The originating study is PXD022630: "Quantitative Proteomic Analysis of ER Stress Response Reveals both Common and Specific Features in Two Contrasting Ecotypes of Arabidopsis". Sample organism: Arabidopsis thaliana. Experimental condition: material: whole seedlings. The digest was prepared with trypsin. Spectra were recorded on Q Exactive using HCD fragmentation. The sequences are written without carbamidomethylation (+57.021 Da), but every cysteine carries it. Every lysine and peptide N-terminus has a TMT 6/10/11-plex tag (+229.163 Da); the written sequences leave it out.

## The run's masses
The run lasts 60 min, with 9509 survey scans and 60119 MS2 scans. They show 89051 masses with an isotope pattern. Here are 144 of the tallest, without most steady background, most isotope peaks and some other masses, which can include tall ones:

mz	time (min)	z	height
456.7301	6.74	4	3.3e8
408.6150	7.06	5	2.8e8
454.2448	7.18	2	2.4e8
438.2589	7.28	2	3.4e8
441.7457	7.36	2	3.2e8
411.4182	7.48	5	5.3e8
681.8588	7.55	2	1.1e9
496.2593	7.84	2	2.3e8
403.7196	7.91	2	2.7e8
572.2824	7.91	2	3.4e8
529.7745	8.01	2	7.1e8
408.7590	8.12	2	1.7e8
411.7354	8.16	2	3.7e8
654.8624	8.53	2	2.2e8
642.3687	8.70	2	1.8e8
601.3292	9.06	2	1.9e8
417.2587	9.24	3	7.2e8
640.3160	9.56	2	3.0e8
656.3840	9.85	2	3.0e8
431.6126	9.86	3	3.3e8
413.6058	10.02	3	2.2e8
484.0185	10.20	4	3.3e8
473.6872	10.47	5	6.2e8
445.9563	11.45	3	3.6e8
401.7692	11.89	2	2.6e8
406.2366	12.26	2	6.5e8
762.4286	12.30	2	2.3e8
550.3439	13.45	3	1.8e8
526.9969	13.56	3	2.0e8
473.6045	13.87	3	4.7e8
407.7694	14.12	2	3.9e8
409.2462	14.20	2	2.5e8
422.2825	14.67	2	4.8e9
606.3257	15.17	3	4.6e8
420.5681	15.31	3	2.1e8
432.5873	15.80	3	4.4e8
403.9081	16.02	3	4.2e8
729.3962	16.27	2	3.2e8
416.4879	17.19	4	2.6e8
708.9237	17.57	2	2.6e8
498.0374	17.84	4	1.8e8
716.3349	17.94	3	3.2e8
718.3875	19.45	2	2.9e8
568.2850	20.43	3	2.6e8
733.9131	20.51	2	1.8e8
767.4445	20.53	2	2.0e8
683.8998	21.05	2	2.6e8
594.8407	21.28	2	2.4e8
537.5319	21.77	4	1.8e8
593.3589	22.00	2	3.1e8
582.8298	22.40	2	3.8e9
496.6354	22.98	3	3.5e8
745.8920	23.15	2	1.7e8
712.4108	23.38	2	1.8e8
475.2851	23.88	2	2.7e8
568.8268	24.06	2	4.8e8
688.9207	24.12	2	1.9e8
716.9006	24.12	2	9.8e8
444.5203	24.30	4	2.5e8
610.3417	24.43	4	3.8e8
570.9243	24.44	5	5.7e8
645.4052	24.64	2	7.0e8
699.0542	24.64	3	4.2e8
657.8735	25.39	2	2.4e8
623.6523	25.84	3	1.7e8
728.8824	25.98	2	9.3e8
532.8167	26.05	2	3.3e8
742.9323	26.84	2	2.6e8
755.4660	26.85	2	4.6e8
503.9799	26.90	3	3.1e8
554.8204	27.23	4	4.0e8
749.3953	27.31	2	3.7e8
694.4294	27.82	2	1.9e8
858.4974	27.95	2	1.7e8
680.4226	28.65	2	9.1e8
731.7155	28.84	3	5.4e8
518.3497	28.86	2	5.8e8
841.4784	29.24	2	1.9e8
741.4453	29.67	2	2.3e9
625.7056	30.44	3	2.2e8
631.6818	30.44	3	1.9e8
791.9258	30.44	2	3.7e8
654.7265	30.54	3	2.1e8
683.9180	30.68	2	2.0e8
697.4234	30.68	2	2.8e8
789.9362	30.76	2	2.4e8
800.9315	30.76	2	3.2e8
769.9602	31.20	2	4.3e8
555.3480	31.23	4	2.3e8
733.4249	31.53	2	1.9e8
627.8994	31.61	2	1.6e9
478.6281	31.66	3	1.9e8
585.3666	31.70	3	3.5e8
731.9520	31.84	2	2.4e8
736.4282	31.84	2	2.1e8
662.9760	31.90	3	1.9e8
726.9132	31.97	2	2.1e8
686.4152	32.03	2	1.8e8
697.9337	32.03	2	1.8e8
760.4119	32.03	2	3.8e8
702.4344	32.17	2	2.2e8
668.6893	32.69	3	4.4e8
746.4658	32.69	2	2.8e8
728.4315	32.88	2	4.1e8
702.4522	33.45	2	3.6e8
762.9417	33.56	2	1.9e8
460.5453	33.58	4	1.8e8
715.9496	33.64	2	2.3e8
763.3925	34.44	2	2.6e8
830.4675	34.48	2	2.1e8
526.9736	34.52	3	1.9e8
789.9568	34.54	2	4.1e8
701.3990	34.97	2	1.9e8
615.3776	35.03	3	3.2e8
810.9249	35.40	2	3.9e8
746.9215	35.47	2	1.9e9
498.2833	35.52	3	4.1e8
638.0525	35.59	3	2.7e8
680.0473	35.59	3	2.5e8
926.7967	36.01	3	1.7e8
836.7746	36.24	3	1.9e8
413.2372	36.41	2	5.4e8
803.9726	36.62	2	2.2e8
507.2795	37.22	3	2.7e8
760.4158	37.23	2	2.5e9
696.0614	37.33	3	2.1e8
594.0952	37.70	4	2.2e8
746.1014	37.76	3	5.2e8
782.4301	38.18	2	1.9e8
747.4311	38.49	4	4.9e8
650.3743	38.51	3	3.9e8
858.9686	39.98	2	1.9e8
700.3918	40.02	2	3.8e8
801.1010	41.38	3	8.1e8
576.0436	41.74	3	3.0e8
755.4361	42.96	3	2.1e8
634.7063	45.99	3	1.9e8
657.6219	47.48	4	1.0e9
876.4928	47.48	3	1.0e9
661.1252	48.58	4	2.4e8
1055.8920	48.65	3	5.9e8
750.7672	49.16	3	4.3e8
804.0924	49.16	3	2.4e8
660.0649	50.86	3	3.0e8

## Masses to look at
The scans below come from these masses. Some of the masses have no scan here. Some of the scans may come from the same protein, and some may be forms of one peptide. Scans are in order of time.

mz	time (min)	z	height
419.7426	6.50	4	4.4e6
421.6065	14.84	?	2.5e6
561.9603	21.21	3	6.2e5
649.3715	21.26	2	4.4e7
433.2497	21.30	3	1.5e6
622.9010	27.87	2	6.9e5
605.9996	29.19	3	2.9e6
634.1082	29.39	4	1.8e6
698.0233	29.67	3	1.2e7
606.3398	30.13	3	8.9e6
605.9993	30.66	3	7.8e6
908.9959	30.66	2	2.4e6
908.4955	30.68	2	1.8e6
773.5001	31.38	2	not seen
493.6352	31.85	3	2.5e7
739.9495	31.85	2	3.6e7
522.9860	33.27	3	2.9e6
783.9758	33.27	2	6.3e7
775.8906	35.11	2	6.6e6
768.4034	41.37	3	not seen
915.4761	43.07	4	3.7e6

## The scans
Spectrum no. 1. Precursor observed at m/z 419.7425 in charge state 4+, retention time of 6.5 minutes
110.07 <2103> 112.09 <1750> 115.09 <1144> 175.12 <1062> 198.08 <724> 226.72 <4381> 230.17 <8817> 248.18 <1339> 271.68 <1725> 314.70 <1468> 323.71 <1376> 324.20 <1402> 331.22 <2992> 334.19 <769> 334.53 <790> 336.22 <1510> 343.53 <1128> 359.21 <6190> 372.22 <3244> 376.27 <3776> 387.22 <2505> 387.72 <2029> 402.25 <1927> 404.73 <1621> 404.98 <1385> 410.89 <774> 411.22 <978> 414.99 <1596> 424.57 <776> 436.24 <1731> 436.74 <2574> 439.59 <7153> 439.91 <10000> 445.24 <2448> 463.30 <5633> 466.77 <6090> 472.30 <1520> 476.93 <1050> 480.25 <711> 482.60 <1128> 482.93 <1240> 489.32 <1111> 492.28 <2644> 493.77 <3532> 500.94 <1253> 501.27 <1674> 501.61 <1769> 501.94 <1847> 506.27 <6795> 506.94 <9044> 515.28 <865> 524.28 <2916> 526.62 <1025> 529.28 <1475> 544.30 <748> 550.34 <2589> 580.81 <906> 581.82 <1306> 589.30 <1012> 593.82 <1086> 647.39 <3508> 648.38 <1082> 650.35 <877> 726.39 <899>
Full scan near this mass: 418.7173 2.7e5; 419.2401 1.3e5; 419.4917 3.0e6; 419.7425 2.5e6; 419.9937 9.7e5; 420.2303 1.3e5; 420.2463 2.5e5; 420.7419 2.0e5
Peptide matches: {"ELRDERPSSK with an M+1 precursor": "99%"}
Annotated peaks:
112.09,imm R-NH3
230.17,cleaved tag
314.70,b3++
324.20,y4++
331.22,a1
343.53,b6+++
359.21,b1
372.22,b4++
376.27,y1
402.25,y5++
414.99,parent-H2O++++
436.74,b5++
439.59,y9+++
463.30,y2
466.77,y6++
472.30,b2
506.27,b6-NH3++
515.28,y7-H2O++
524.28,y7++
550.34,y3
593.82,y8-NH3++
647.39,y4
648.38,y4 13C
726.39,b4-NH3

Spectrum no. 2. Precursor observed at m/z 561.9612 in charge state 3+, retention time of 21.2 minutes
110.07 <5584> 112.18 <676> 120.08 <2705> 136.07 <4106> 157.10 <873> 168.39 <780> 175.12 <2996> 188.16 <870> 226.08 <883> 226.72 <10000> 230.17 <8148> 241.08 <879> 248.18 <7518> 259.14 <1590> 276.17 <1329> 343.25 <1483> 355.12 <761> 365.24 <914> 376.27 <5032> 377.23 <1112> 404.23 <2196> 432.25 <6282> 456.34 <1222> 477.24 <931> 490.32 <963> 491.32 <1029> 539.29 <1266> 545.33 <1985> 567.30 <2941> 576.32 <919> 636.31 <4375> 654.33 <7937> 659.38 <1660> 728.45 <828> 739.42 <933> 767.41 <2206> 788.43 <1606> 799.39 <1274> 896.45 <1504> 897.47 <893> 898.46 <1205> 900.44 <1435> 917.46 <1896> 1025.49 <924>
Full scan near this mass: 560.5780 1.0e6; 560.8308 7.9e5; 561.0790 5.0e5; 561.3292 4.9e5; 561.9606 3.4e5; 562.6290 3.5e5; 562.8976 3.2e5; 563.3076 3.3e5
Peptide matches: {"SSYSLEENLGVTR": "99%"}
Annotated peaks:
136.07,imm Y
157.10,internal GV
175.12,y1
230.17,cleaved tag
259.14,y2-NH3
276.17,y2
404.23,b2
432.25,y4
539.29,a3
545.33,y5
567.30,b3
636.31,b4-H2O
654.33,b4
659.38,y6
739.42,a5
767.41,b5
788.43,y7
896.45,b6
900.44,y8-NH3
917.46,y8
1025.49,b7

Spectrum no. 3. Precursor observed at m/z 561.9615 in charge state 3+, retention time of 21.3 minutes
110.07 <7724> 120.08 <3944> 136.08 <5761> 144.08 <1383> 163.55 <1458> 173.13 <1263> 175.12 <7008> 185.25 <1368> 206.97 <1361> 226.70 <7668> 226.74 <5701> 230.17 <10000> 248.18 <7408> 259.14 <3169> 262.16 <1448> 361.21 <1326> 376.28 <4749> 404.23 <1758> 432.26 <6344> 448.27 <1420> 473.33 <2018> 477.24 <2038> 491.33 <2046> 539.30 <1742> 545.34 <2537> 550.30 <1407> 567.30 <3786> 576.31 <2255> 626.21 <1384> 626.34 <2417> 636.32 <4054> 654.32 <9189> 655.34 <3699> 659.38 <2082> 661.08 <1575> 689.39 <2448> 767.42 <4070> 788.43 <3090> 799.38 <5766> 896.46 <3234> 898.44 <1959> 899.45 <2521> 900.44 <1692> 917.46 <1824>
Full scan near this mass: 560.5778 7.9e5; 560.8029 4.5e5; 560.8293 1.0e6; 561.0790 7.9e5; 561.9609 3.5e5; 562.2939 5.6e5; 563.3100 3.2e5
The same precursor as scan 2 and at about the same time. Shared peaks include that scan's b5, b6, y1, y4, y5, y6, y7 and y8.
Peptide matches: {"SSYSLEENLGVTR": "99%"}
Annotated peaks:
136.08,imm Y
175.12,y1
230.17,cleaved tag
259.14,y2-NH3
404.23,b2
432.26,y4
539.30,a3
545.34,y5
550.30,y10-H2O++
567.30,b3
626.34,a4
636.32,b4-H2O
654.32,b4
659.38,y6
767.42,b5
788.43,y7
896.46,b6
899.45,y8-H2O
900.44,y8-NH3
917.46,y8

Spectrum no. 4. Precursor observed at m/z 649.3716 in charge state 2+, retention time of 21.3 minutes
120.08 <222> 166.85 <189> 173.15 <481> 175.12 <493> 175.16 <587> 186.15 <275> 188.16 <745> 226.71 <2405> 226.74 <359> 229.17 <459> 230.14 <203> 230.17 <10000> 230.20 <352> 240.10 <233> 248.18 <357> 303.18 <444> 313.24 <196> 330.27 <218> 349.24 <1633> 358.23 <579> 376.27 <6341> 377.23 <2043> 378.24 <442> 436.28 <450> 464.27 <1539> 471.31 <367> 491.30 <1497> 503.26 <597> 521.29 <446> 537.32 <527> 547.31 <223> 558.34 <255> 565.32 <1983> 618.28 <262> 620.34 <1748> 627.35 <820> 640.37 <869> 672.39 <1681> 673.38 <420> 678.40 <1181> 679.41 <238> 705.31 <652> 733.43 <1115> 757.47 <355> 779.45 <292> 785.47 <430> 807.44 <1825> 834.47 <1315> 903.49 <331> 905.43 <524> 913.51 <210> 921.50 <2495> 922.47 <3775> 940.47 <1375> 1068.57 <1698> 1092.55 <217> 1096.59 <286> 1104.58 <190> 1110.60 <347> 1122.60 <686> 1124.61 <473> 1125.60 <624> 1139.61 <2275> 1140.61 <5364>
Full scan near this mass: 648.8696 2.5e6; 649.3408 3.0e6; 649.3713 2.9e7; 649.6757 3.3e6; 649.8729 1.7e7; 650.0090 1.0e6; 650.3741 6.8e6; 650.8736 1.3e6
Peptide matches: {"FSTLEDK": "99%"}
Annotated peaks:
120.08,imm F
230.17,cleaved tag
349.24,a1
376.27,y1
377.23,b1
378.24,b1 13C
436.28,a2
464.27,b2
491.30,y2
537.32,a3
547.31,b3-H2O
565.32,b3
620.34,y3
640.37,parent-H2O++
678.40,b4
679.41,b4 13C
733.43,y4
779.45,a5
807.44,b5
834.47,y5
903.49,y6-H2O
921.50,y6
922.47,b6
Looks chimeric with: QISNLQQSISDAEQR [z=3] - y1 175.12, y2 303.18, b2 471.31, y4 503.26, b3 558.34, y5 618.28, b4 672.39, y6 705.31, b5 785.47, y8 905.43

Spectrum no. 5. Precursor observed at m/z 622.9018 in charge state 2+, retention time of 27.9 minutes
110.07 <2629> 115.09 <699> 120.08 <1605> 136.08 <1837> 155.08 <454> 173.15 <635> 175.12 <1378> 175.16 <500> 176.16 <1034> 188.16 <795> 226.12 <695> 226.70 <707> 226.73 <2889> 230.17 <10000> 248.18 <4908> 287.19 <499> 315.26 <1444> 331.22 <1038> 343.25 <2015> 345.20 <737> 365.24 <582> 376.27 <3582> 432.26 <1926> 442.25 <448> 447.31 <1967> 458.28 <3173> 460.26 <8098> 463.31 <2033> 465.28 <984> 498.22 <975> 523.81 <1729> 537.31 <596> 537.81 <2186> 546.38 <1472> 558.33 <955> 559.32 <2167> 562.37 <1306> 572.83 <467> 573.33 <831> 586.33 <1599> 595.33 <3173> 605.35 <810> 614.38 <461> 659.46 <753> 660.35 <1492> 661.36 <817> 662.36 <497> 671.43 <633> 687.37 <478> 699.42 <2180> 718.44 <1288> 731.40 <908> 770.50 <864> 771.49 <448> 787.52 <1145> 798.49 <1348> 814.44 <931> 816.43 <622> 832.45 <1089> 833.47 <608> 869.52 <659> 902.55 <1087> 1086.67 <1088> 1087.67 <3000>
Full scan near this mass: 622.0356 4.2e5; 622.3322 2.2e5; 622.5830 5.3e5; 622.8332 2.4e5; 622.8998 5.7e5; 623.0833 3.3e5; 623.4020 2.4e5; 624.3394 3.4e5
Peptide matches: no confident match

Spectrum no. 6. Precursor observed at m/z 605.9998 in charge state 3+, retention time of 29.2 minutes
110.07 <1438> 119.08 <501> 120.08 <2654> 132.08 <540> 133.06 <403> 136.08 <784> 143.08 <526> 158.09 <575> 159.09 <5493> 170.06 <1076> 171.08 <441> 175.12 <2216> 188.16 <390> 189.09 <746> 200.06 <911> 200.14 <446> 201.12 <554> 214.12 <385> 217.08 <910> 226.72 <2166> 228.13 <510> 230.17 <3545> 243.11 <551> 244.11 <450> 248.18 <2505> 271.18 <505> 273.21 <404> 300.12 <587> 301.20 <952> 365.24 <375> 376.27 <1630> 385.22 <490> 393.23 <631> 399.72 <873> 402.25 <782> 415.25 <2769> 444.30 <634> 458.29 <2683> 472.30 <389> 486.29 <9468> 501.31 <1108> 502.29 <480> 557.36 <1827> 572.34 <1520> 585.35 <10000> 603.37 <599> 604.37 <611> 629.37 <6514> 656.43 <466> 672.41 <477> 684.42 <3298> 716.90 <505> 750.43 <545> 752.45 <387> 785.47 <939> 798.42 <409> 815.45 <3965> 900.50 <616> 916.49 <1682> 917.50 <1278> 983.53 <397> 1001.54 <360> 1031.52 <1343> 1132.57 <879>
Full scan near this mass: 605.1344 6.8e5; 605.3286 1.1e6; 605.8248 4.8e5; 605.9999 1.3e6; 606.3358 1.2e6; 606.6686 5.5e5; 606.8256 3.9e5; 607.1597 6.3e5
Peptide matches: {"ANAVVTN(deam)TWGAVNLR": "99%"}
Annotated peaks:
158.09,y1-NH3
159.09,imm W
175.12,y1
189.09,internal TN(deam)-CO
200.14,internal NL-CO
201.12,internal VT
214.12,internal VN
217.08,internal TN(deam)
228.13,internal NL
230.17,cleaved tag
244.11,internal WG
271.18,y2-NH3
273.21,a1
301.20,b1
385.22,y3-NH3
399.72,y7-NH3++
402.25,y3
415.25,b2
458.29,a3
486.29,b3
501.31,y4
557.36,a4
572.34,y5
585.35,b4
629.37,y6
656.43,a5
684.42,b5
785.47,b6
798.42,y7-NH3
815.45,y7
900.50,b7
916.49,y8
917.50,y8 13C
983.53,b8-H2O
1001.54,b8
1031.52,y9
1132.57,y10

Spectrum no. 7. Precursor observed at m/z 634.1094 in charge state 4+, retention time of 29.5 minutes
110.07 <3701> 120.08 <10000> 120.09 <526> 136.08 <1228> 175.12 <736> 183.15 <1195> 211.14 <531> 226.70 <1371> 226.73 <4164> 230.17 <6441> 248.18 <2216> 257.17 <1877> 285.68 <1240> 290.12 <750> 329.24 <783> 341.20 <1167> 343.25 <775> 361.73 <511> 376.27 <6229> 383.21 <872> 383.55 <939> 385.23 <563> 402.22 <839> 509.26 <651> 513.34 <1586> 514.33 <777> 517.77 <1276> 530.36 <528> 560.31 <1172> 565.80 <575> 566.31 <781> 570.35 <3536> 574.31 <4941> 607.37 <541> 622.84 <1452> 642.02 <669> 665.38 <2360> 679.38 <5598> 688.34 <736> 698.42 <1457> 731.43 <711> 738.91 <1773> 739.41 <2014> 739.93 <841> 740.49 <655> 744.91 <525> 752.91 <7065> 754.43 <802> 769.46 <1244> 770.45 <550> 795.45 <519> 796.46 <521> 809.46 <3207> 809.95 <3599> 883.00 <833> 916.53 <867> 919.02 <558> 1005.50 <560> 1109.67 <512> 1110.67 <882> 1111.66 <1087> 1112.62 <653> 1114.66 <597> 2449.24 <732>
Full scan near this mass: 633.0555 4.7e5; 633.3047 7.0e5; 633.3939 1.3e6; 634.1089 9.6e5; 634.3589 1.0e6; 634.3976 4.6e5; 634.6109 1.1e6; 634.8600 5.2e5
Peptide matches: {"GDGGGRPHALPIFLFAQGHK": "99%"}
Annotated peaks:
110.07,imm H
120.08,imm F
183.15,internal LP-CO
211.14,internal LP
230.17,cleaved tag
257.17,y2++
285.68,y3++
341.20,y4-NH3++
376.27,y1
383.21,b10+++
383.55,b10+++ 13C
385.23,y5++
402.22,b2
509.26,b9-NH3++
513.34,y2
514.33,y2 13C
517.77,b9++
565.80,b10-NH3++
566.31,b10-NH3++ 13C
570.35,y3
574.31,b10++
622.84,b11++
679.38,b12++
698.42,y4
752.91,b13++
769.46,y5
770.45,y5 13C
809.46,b14++
809.95,b14++ 13C
883.00,b15++
916.53,y6

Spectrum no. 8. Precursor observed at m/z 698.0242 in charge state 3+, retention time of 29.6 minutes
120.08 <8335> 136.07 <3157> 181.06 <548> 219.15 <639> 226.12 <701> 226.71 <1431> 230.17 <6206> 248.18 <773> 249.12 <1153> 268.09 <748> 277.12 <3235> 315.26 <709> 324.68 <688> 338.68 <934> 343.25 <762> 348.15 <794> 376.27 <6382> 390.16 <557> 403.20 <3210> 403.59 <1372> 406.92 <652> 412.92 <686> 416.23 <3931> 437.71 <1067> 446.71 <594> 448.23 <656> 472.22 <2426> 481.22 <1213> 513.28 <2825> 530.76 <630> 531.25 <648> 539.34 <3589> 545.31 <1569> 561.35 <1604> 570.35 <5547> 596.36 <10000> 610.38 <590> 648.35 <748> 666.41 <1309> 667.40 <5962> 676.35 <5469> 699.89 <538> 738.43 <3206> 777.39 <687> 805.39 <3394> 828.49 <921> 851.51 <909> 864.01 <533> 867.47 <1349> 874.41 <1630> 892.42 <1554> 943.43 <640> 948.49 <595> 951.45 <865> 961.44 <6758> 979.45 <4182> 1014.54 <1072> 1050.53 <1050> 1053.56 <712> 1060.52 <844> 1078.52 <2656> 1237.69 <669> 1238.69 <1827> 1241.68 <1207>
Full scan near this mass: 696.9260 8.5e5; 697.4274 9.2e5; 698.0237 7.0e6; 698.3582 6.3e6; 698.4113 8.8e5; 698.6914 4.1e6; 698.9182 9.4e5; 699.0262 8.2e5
Peptide matches: {"GEPYESSVFEAAGYK": "99%"}
Annotated peaks:
120.08,imm F
136.07,imm Y
230.17,cleaved tag
249.12,internal FE-CO
277.12,internal FE
348.15,internal FEA
376.27,y1
390.16,internal EPY
416.23,b2
513.28,b3
539.34,y2
596.36,y3
648.35,a4
667.40,y4
676.35,b4
738.43,y5
777.39,a5
805.39,b5
867.47,y6
874.41,b6-H2O
892.42,b6
951.45,a7
961.44,b7-H2O
979.45,b7
1014.54,y7
1050.53,a8
1060.52,b8-H2O
1078.52,b8

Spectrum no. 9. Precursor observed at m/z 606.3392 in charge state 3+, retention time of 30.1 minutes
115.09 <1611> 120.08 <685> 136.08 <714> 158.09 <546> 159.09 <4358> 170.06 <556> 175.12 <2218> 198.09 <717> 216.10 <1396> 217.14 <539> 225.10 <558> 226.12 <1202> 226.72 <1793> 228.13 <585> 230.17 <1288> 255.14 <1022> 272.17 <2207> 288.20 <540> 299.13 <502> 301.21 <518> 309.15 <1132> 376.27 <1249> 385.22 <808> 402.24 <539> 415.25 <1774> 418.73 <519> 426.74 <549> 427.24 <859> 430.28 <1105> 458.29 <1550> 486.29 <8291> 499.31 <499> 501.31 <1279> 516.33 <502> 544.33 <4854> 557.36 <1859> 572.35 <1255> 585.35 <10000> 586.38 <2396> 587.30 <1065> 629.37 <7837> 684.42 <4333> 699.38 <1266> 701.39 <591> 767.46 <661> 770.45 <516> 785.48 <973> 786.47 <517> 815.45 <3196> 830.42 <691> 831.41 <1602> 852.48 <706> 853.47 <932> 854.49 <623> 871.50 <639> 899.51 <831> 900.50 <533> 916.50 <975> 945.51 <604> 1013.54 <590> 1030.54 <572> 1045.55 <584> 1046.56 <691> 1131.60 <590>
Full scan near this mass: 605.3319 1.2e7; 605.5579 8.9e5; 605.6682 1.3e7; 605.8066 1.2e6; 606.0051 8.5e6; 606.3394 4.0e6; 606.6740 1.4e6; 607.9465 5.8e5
Peptide matches: {"ANAVVTNTWGAVNLR with an M+2 precursor": "99%"}
Annotated peaks:
158.09,y1-NH3
159.09,imm W
175.12,y1
198.09,internal TN-H2O
216.10,internal TN
228.13,internal NL
230.17,cleaved tag
288.20,y2
301.21,b1
385.22,y3-NH3
402.24,y3
415.25,b2
458.29,a3
486.29,b3
501.31,y4
557.36,a4
572.35,y5
585.35,b4
629.37,y6
684.42,b5
767.46,b6-H2O
815.45,y7
871.50,a7
899.51,b7
900.50,b7 13C
916.50,y8
1030.54,y9
1131.60,y10

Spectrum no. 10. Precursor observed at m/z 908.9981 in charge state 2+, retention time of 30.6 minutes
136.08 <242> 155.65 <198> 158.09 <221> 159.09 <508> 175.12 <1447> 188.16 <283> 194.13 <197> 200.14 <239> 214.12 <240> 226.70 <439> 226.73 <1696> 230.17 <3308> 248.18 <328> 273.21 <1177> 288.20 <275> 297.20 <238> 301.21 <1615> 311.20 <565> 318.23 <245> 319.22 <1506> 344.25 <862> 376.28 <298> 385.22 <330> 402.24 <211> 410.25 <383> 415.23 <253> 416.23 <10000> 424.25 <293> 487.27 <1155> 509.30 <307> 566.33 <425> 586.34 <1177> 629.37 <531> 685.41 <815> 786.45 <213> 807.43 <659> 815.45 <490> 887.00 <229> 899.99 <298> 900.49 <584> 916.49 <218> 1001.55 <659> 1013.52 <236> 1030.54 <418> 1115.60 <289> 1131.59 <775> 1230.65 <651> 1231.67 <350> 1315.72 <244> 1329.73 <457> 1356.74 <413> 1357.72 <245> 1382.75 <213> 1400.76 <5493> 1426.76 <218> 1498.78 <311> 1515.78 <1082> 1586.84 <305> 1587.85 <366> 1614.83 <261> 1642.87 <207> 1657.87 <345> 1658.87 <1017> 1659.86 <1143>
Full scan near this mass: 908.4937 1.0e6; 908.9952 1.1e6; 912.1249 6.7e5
Peptide matches: {"AN(deam)AVVTNTWGAVNLR with an M+1 precursor": "90%"}
Annotated peaks:
158.09,y1-NH3
159.09,imm W
175.12,y1
214.12,internal VN
230.17,cleaved tag
273.21,a1
288.20,y2
301.21,b1
385.22,y3-NH3
402.24,y3
416.23,b2
487.27,b3
586.34,b4
629.37,y6
685.41,b5
786.45,b6
815.45,y7
899.99,parent-NH3++
900.49,b7
916.49,y8
1001.55,b8
1013.52,y9-NH3
1030.54,y9
1131.59,y10
1230.65,y11
1231.67,y11 13C
1329.73,y12
1382.75,y13-H2O
1400.76,y13
1498.78,y14-NH3
1515.78,y14

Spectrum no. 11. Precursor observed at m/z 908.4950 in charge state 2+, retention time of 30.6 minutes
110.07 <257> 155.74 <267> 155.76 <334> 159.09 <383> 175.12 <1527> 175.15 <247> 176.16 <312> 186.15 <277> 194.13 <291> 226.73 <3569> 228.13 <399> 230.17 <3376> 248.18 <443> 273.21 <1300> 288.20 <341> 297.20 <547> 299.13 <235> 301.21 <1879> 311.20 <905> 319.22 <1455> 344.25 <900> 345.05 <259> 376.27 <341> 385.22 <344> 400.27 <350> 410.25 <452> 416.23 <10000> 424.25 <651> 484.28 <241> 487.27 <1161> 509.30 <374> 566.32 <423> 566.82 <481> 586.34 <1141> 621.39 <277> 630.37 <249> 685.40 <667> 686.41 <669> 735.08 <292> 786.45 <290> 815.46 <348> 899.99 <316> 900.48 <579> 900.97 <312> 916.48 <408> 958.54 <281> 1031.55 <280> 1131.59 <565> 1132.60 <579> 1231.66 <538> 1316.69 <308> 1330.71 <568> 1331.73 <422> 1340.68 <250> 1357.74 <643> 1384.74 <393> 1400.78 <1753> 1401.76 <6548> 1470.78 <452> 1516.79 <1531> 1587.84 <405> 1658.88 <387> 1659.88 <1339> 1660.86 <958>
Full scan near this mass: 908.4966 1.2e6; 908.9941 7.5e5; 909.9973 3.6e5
The same neutral mass as scan 6, at another charge. A modification may sit on another residue here, which would move the fragments between the two sites. The peaks in common include that scan's b1, b7, y1, y7 and y8.
Peptide matches: {"AN(deam)AVVTNTWGAVNLR": "99%"}
Annotated peaks:
159.09,imm W
175.12,y1
228.13,internal NL
230.17,cleaved tag
273.21,a1
288.20,y2
301.21,b1
385.22,y3-NH3
416.23,b2
484.28,y4-NH3
487.27,b3
586.34,b4
685.40,b5
786.45,b6
815.46,y7
899.99,parent-NH3++
900.48,b7
916.48,y8
1131.59,y10
1132.60,y10 13C
1400.78,y13

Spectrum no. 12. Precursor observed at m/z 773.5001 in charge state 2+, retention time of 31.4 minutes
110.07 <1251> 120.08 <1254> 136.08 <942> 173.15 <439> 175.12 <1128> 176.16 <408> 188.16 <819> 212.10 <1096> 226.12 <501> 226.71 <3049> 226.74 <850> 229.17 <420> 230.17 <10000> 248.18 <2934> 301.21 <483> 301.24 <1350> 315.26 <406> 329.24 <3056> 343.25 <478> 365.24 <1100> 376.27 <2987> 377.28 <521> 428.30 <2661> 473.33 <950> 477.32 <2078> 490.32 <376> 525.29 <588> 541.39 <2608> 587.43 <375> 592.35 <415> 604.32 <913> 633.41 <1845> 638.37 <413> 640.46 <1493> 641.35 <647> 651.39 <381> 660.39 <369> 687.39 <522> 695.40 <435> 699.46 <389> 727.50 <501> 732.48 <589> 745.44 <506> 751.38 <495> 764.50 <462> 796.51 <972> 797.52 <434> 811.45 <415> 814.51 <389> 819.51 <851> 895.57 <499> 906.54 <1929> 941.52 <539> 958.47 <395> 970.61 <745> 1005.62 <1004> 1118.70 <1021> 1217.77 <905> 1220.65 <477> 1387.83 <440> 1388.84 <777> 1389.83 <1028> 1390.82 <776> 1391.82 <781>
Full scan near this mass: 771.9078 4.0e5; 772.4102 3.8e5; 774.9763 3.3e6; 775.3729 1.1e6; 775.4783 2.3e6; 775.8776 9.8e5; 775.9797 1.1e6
Peptide matches: {"VVLVSSVGVTK": "99%"}
Annotated peaks:
230.17,cleaved tag
301.24,a1
329.24,b1
376.27,y1
377.28,y1 13C
428.30,b2
477.32,y2
541.39,b3
633.41,y4
640.46,b4
727.50,b5
732.48,y5
764.50,parent-H2O++
796.51,b6-H2O
797.52,b6-H2O 13C
814.51,b6
819.51,y6
895.57,b7-H2O
906.54,y7
970.61,b8
1005.62,y8
1118.70,y9
1217.77,y10

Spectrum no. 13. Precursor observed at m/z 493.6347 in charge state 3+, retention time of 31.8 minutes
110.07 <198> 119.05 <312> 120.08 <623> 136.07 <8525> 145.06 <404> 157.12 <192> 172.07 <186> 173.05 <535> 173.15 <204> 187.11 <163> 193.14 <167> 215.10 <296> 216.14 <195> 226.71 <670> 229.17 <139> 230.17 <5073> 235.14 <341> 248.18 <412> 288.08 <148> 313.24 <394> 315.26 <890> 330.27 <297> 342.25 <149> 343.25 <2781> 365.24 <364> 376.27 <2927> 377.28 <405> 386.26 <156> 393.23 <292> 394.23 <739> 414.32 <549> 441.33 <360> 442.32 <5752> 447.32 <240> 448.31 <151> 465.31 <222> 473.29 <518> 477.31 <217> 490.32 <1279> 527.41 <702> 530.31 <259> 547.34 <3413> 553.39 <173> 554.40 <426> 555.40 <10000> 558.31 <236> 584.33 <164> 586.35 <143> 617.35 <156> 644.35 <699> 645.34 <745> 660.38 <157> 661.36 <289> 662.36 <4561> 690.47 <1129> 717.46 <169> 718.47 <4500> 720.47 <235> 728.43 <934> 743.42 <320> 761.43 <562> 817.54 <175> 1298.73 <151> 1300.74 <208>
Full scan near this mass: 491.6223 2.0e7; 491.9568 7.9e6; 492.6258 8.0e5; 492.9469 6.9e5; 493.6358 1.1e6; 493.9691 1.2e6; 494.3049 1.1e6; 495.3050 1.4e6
Peptide matches: {"LVLYVN(deam)GNK": "99%"}
Annotated peaks:
136.07,imm Y
145.06,internal N(deam)G-CO
172.07,internal GN
173.05,internal N(deam)G
187.11,internal VN(deam)-CO
215.10,internal VN(deam)
230.17,cleaved tag
315.26,a1
343.25,b1
376.27,y1
377.28,y1 13C
414.32,a2
442.32,b2
473.29,y2-NH3
490.32,y2
527.41,a3
530.31,y3-NH3
547.34,y3
555.40,b3
644.35,y4-H2O
645.34,y4-NH3
662.36,y4
690.47,a4
718.47,b4
761.43,y5
817.54,b5

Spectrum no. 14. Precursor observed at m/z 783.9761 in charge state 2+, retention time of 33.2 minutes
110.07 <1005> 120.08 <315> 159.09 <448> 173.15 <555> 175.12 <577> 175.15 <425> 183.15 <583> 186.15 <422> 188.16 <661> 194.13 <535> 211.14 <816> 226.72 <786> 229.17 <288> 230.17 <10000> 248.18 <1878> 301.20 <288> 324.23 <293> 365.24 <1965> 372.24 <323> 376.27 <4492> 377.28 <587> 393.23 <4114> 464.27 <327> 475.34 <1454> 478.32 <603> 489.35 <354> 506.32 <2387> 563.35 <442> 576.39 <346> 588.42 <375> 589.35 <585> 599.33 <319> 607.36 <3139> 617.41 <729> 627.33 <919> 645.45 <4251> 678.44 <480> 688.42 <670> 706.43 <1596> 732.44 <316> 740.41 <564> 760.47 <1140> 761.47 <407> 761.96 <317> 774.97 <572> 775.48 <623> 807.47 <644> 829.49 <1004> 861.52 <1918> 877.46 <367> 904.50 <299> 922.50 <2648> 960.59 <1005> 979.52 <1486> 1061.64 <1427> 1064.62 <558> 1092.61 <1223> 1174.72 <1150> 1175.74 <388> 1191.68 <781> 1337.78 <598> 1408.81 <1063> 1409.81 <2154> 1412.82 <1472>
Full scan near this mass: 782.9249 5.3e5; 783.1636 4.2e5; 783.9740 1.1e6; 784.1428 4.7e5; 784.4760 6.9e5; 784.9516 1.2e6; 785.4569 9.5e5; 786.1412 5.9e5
Peptide matches: {"YLTVTDGLVK": "99%"}
Annotated peaks:
230.17,cleaved tag
365.24,a1
376.27,y1
377.28,y1 13C
393.23,b1
475.34,y2
478.32,a2
506.32,b2
588.42,y3
589.35,b3-H2O
607.36,b3
645.45,y4
678.44,a4
688.42,b4-H2O
706.43,b4
760.47,y5
761.47,y5 13C
774.97,parent-H2O++
775.48,parent-H2O++ 13C
807.47,b5
861.52,y6
904.50,b6-H2O
922.50,b6
960.59,y7
979.52,b7
1061.64,y8
1064.62,a8
1092.61,b8
1174.72,y9
1175.74,y9 13C
1191.68,b9

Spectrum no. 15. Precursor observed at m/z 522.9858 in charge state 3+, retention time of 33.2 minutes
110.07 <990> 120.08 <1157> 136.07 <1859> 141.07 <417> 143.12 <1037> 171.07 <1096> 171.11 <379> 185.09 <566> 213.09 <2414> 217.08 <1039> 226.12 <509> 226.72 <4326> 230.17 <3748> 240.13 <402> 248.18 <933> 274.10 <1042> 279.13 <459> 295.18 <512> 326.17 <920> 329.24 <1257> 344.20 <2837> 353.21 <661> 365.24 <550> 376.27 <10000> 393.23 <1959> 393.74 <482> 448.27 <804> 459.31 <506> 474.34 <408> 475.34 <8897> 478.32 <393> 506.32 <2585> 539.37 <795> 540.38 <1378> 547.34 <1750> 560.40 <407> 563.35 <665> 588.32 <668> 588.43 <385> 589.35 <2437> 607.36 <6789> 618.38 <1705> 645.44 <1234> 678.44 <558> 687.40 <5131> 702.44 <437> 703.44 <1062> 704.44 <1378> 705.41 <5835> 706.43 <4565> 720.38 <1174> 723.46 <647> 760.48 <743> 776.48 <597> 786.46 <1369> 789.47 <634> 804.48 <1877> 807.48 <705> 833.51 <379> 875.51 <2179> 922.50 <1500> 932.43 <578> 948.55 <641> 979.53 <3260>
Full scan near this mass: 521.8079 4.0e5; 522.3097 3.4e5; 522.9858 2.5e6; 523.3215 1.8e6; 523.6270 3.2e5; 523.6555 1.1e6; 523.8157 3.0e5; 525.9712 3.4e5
Same neutral mass as scan 14, at another charge and at about the same time. Recurring here: that scan's b5, b6, b7, y1, y2, y3, y4 and y5.
Peptide matches: {"YLTVTDGLVK": "99%"}
Annotated peaks:
136.07,imm Y
143.12,internal GL-CO
171.11,internal GL
217.08,internal TD
230.17,cleaved tag
274.10,internal TDG
365.24,a1
376.27,y1
393.23,b1
475.34,y2
478.32,a2
506.32,b2
588.43,y3
589.35,b3-H2O
607.36,b3
645.44,y4
678.44,a4
706.43,b4
760.48,y5
789.47,b5-H2O
807.48,b5
922.50,b6
979.53,b7

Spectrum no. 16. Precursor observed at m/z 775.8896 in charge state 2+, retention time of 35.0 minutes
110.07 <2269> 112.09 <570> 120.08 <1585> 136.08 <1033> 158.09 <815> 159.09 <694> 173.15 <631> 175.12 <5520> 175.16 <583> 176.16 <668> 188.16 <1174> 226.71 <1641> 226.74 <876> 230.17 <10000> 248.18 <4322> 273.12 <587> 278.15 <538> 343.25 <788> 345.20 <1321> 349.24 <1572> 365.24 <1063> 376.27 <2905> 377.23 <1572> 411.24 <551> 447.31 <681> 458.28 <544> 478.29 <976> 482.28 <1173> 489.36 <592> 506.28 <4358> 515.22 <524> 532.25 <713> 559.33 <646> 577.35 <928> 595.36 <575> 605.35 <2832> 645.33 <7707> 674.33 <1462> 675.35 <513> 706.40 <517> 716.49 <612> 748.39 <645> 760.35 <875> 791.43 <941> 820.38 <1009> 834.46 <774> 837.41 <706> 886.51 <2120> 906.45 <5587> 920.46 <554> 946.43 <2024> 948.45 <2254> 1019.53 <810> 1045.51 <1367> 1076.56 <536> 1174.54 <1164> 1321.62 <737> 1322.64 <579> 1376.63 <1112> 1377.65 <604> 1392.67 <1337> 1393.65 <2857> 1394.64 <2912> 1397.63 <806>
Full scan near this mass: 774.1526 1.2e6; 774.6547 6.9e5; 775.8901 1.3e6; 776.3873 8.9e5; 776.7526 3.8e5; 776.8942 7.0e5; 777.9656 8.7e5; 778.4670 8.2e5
Peptide matches: {"FEVWDLGGQDR": "99%"}
Annotated peaks:
112.09,imm R-NH3
120.08,imm F
158.09,y1-NH3
159.09,imm W
175.12,y1
230.17,cleaved tag
273.12,y2-NH3
349.24,a1
377.23,b1
478.29,a2
506.28,b2
515.22,y5-NH3
532.25,y5
577.35,a3
605.35,b3
645.33,y6
760.35,y7
791.43,b4
906.45,b5
946.43,y8
1019.53,b6
1045.51,y9
1076.56,b7
1174.54,y10

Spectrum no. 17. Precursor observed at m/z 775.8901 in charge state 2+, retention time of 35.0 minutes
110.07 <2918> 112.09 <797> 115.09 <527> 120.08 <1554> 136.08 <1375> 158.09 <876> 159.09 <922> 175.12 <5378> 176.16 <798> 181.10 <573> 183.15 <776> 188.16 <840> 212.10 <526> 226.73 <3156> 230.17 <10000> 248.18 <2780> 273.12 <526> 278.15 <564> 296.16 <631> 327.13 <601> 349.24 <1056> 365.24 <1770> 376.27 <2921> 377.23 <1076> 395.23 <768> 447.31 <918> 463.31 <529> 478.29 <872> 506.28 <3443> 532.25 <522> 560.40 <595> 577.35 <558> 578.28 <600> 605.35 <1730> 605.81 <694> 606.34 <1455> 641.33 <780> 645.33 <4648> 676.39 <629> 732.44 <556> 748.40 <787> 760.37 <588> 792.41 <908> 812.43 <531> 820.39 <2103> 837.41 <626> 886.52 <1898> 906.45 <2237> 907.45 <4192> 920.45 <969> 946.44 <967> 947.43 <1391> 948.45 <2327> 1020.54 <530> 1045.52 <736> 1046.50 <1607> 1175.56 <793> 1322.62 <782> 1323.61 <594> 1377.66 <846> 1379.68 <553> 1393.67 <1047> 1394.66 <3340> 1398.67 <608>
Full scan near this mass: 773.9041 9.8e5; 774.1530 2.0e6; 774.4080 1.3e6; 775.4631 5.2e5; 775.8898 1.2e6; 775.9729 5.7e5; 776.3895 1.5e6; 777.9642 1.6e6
Same precursor as scan 16 and at about the same time. Shared peaks include scan 16's b2, b3, b5, y1, y5, y6, y7 and y8.
Peptide matches: {"FEVWDLGGQDR": "99%"}
Annotated peaks:
112.09,imm R-NH3
120.08,imm F
158.09,y1-NH3
159.09,imm W
175.12,y1
230.17,cleaved tag
273.12,y2-NH3
349.24,a1
377.23,b1
478.29,a2
506.28,b2
532.25,y5
577.35,a3
605.35,b3
645.33,y6
760.37,y7
906.45,b5
946.44,y8

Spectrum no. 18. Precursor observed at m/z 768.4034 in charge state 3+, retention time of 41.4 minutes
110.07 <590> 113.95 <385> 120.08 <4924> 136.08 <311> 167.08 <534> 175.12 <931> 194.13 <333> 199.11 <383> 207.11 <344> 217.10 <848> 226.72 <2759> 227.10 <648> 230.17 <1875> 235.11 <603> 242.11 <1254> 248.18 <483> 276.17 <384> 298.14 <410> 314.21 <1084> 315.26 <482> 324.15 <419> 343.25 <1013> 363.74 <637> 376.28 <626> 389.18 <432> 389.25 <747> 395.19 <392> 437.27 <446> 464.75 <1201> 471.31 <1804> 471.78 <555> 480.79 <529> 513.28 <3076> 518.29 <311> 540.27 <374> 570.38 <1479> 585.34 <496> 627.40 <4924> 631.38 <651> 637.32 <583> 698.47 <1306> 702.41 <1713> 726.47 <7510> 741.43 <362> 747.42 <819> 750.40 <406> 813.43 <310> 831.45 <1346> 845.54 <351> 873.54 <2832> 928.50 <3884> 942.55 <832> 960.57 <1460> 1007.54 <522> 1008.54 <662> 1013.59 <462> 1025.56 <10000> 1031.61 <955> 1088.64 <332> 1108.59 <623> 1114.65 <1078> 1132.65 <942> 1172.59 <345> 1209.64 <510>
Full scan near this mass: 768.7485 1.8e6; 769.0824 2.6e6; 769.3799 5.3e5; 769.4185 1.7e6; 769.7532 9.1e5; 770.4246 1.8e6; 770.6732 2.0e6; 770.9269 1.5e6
Peptide matches: no reliable match
Part of the spectrum fits: IQVGVFSATM(ox)PPEALEITR [z=3] - y1 175.12, y2 276.17, y3 389.25, b2 471.31, y4 518.29, b3 570.38, b4 627.40, y5 631.38, y6 702.41, b5 726.47, y7 831.45, b6 873.54, y8 928.50, b7 960.57, y9 1025.56, b8 1031.61, b9 1132.65, y10 1172.59

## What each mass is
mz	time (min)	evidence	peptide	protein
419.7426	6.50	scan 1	ELRDERPSSK with an M+1 precursor	a variant or close relative of MATH domain-containing protein (A0A178UC78)
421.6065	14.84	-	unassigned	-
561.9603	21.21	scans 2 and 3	SSYSLEENLGVTR	MATH domain-containing protein (A0A178UC78)
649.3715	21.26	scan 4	FSTLEDK	MATH domain-containing protein (A0A178UC78)
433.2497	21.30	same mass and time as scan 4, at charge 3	FSTLEDK	MATH domain-containing protein (A0A178UC78)
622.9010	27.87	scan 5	unassigned	-
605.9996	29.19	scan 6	ANAVVTN(deam)TWGAVNLR	MATH domain-containing protein (A0A178UC78)
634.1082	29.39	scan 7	GDGGGRPHALPIFLFAQGHK	MATH domain-containing protein (A0A178UC78)
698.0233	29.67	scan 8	GEPYESSVFEAAGYK	MATH domain-containing protein (A0A178UC78)
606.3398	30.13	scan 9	ANAVVTNTWGAVNLR with an M+2 precursor	MATH domain-containing protein (A0A178UC78)
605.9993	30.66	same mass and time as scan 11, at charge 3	AN(deam)AVVTNTWGAVNLR	MATH domain-containing protein (A0A178UC78)
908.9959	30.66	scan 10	AN(deam)AVVTNTWGAVNLR with an M+1 precursor	MATH domain-containing protein (A0A178UC78)
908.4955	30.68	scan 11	AN(deam)AVVTNTWGAVNLR	MATH domain-containing protein (A0A178UC78)
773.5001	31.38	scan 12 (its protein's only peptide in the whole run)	VVLVSSVGVTK	hypothetical protein (A0A7G2F2E7) (rests on one peptide)
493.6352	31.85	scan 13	LVLYVN(deam)GNK	MATH domain-containing protein (A0A178UC78)
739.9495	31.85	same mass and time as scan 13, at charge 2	LVLYVN(deam)GNK	MATH domain-containing protein (A0A178UC78)
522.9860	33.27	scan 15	YLTVTDGLVK	MATH domain-containing protein (A0A178UC78)
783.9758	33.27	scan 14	YLTVTDGLVK	MATH domain-containing protein (A0A178UC78)
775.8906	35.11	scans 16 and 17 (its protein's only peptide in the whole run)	FEVWDLGGQDR	ADP-ribosylation factor-like protein 5 (A0A5S9XEW8) (rests on one peptide)
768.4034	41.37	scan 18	unassigned	-
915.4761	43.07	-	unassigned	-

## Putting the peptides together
- Scans 1, 2, 3, 4, 6, 7, 8, 9, 10, 11, 13, 14 and 15: 8 peptides of MATH domain-containing protein (AXX17_At5g26280, A0A178UC78) or of its close relatives.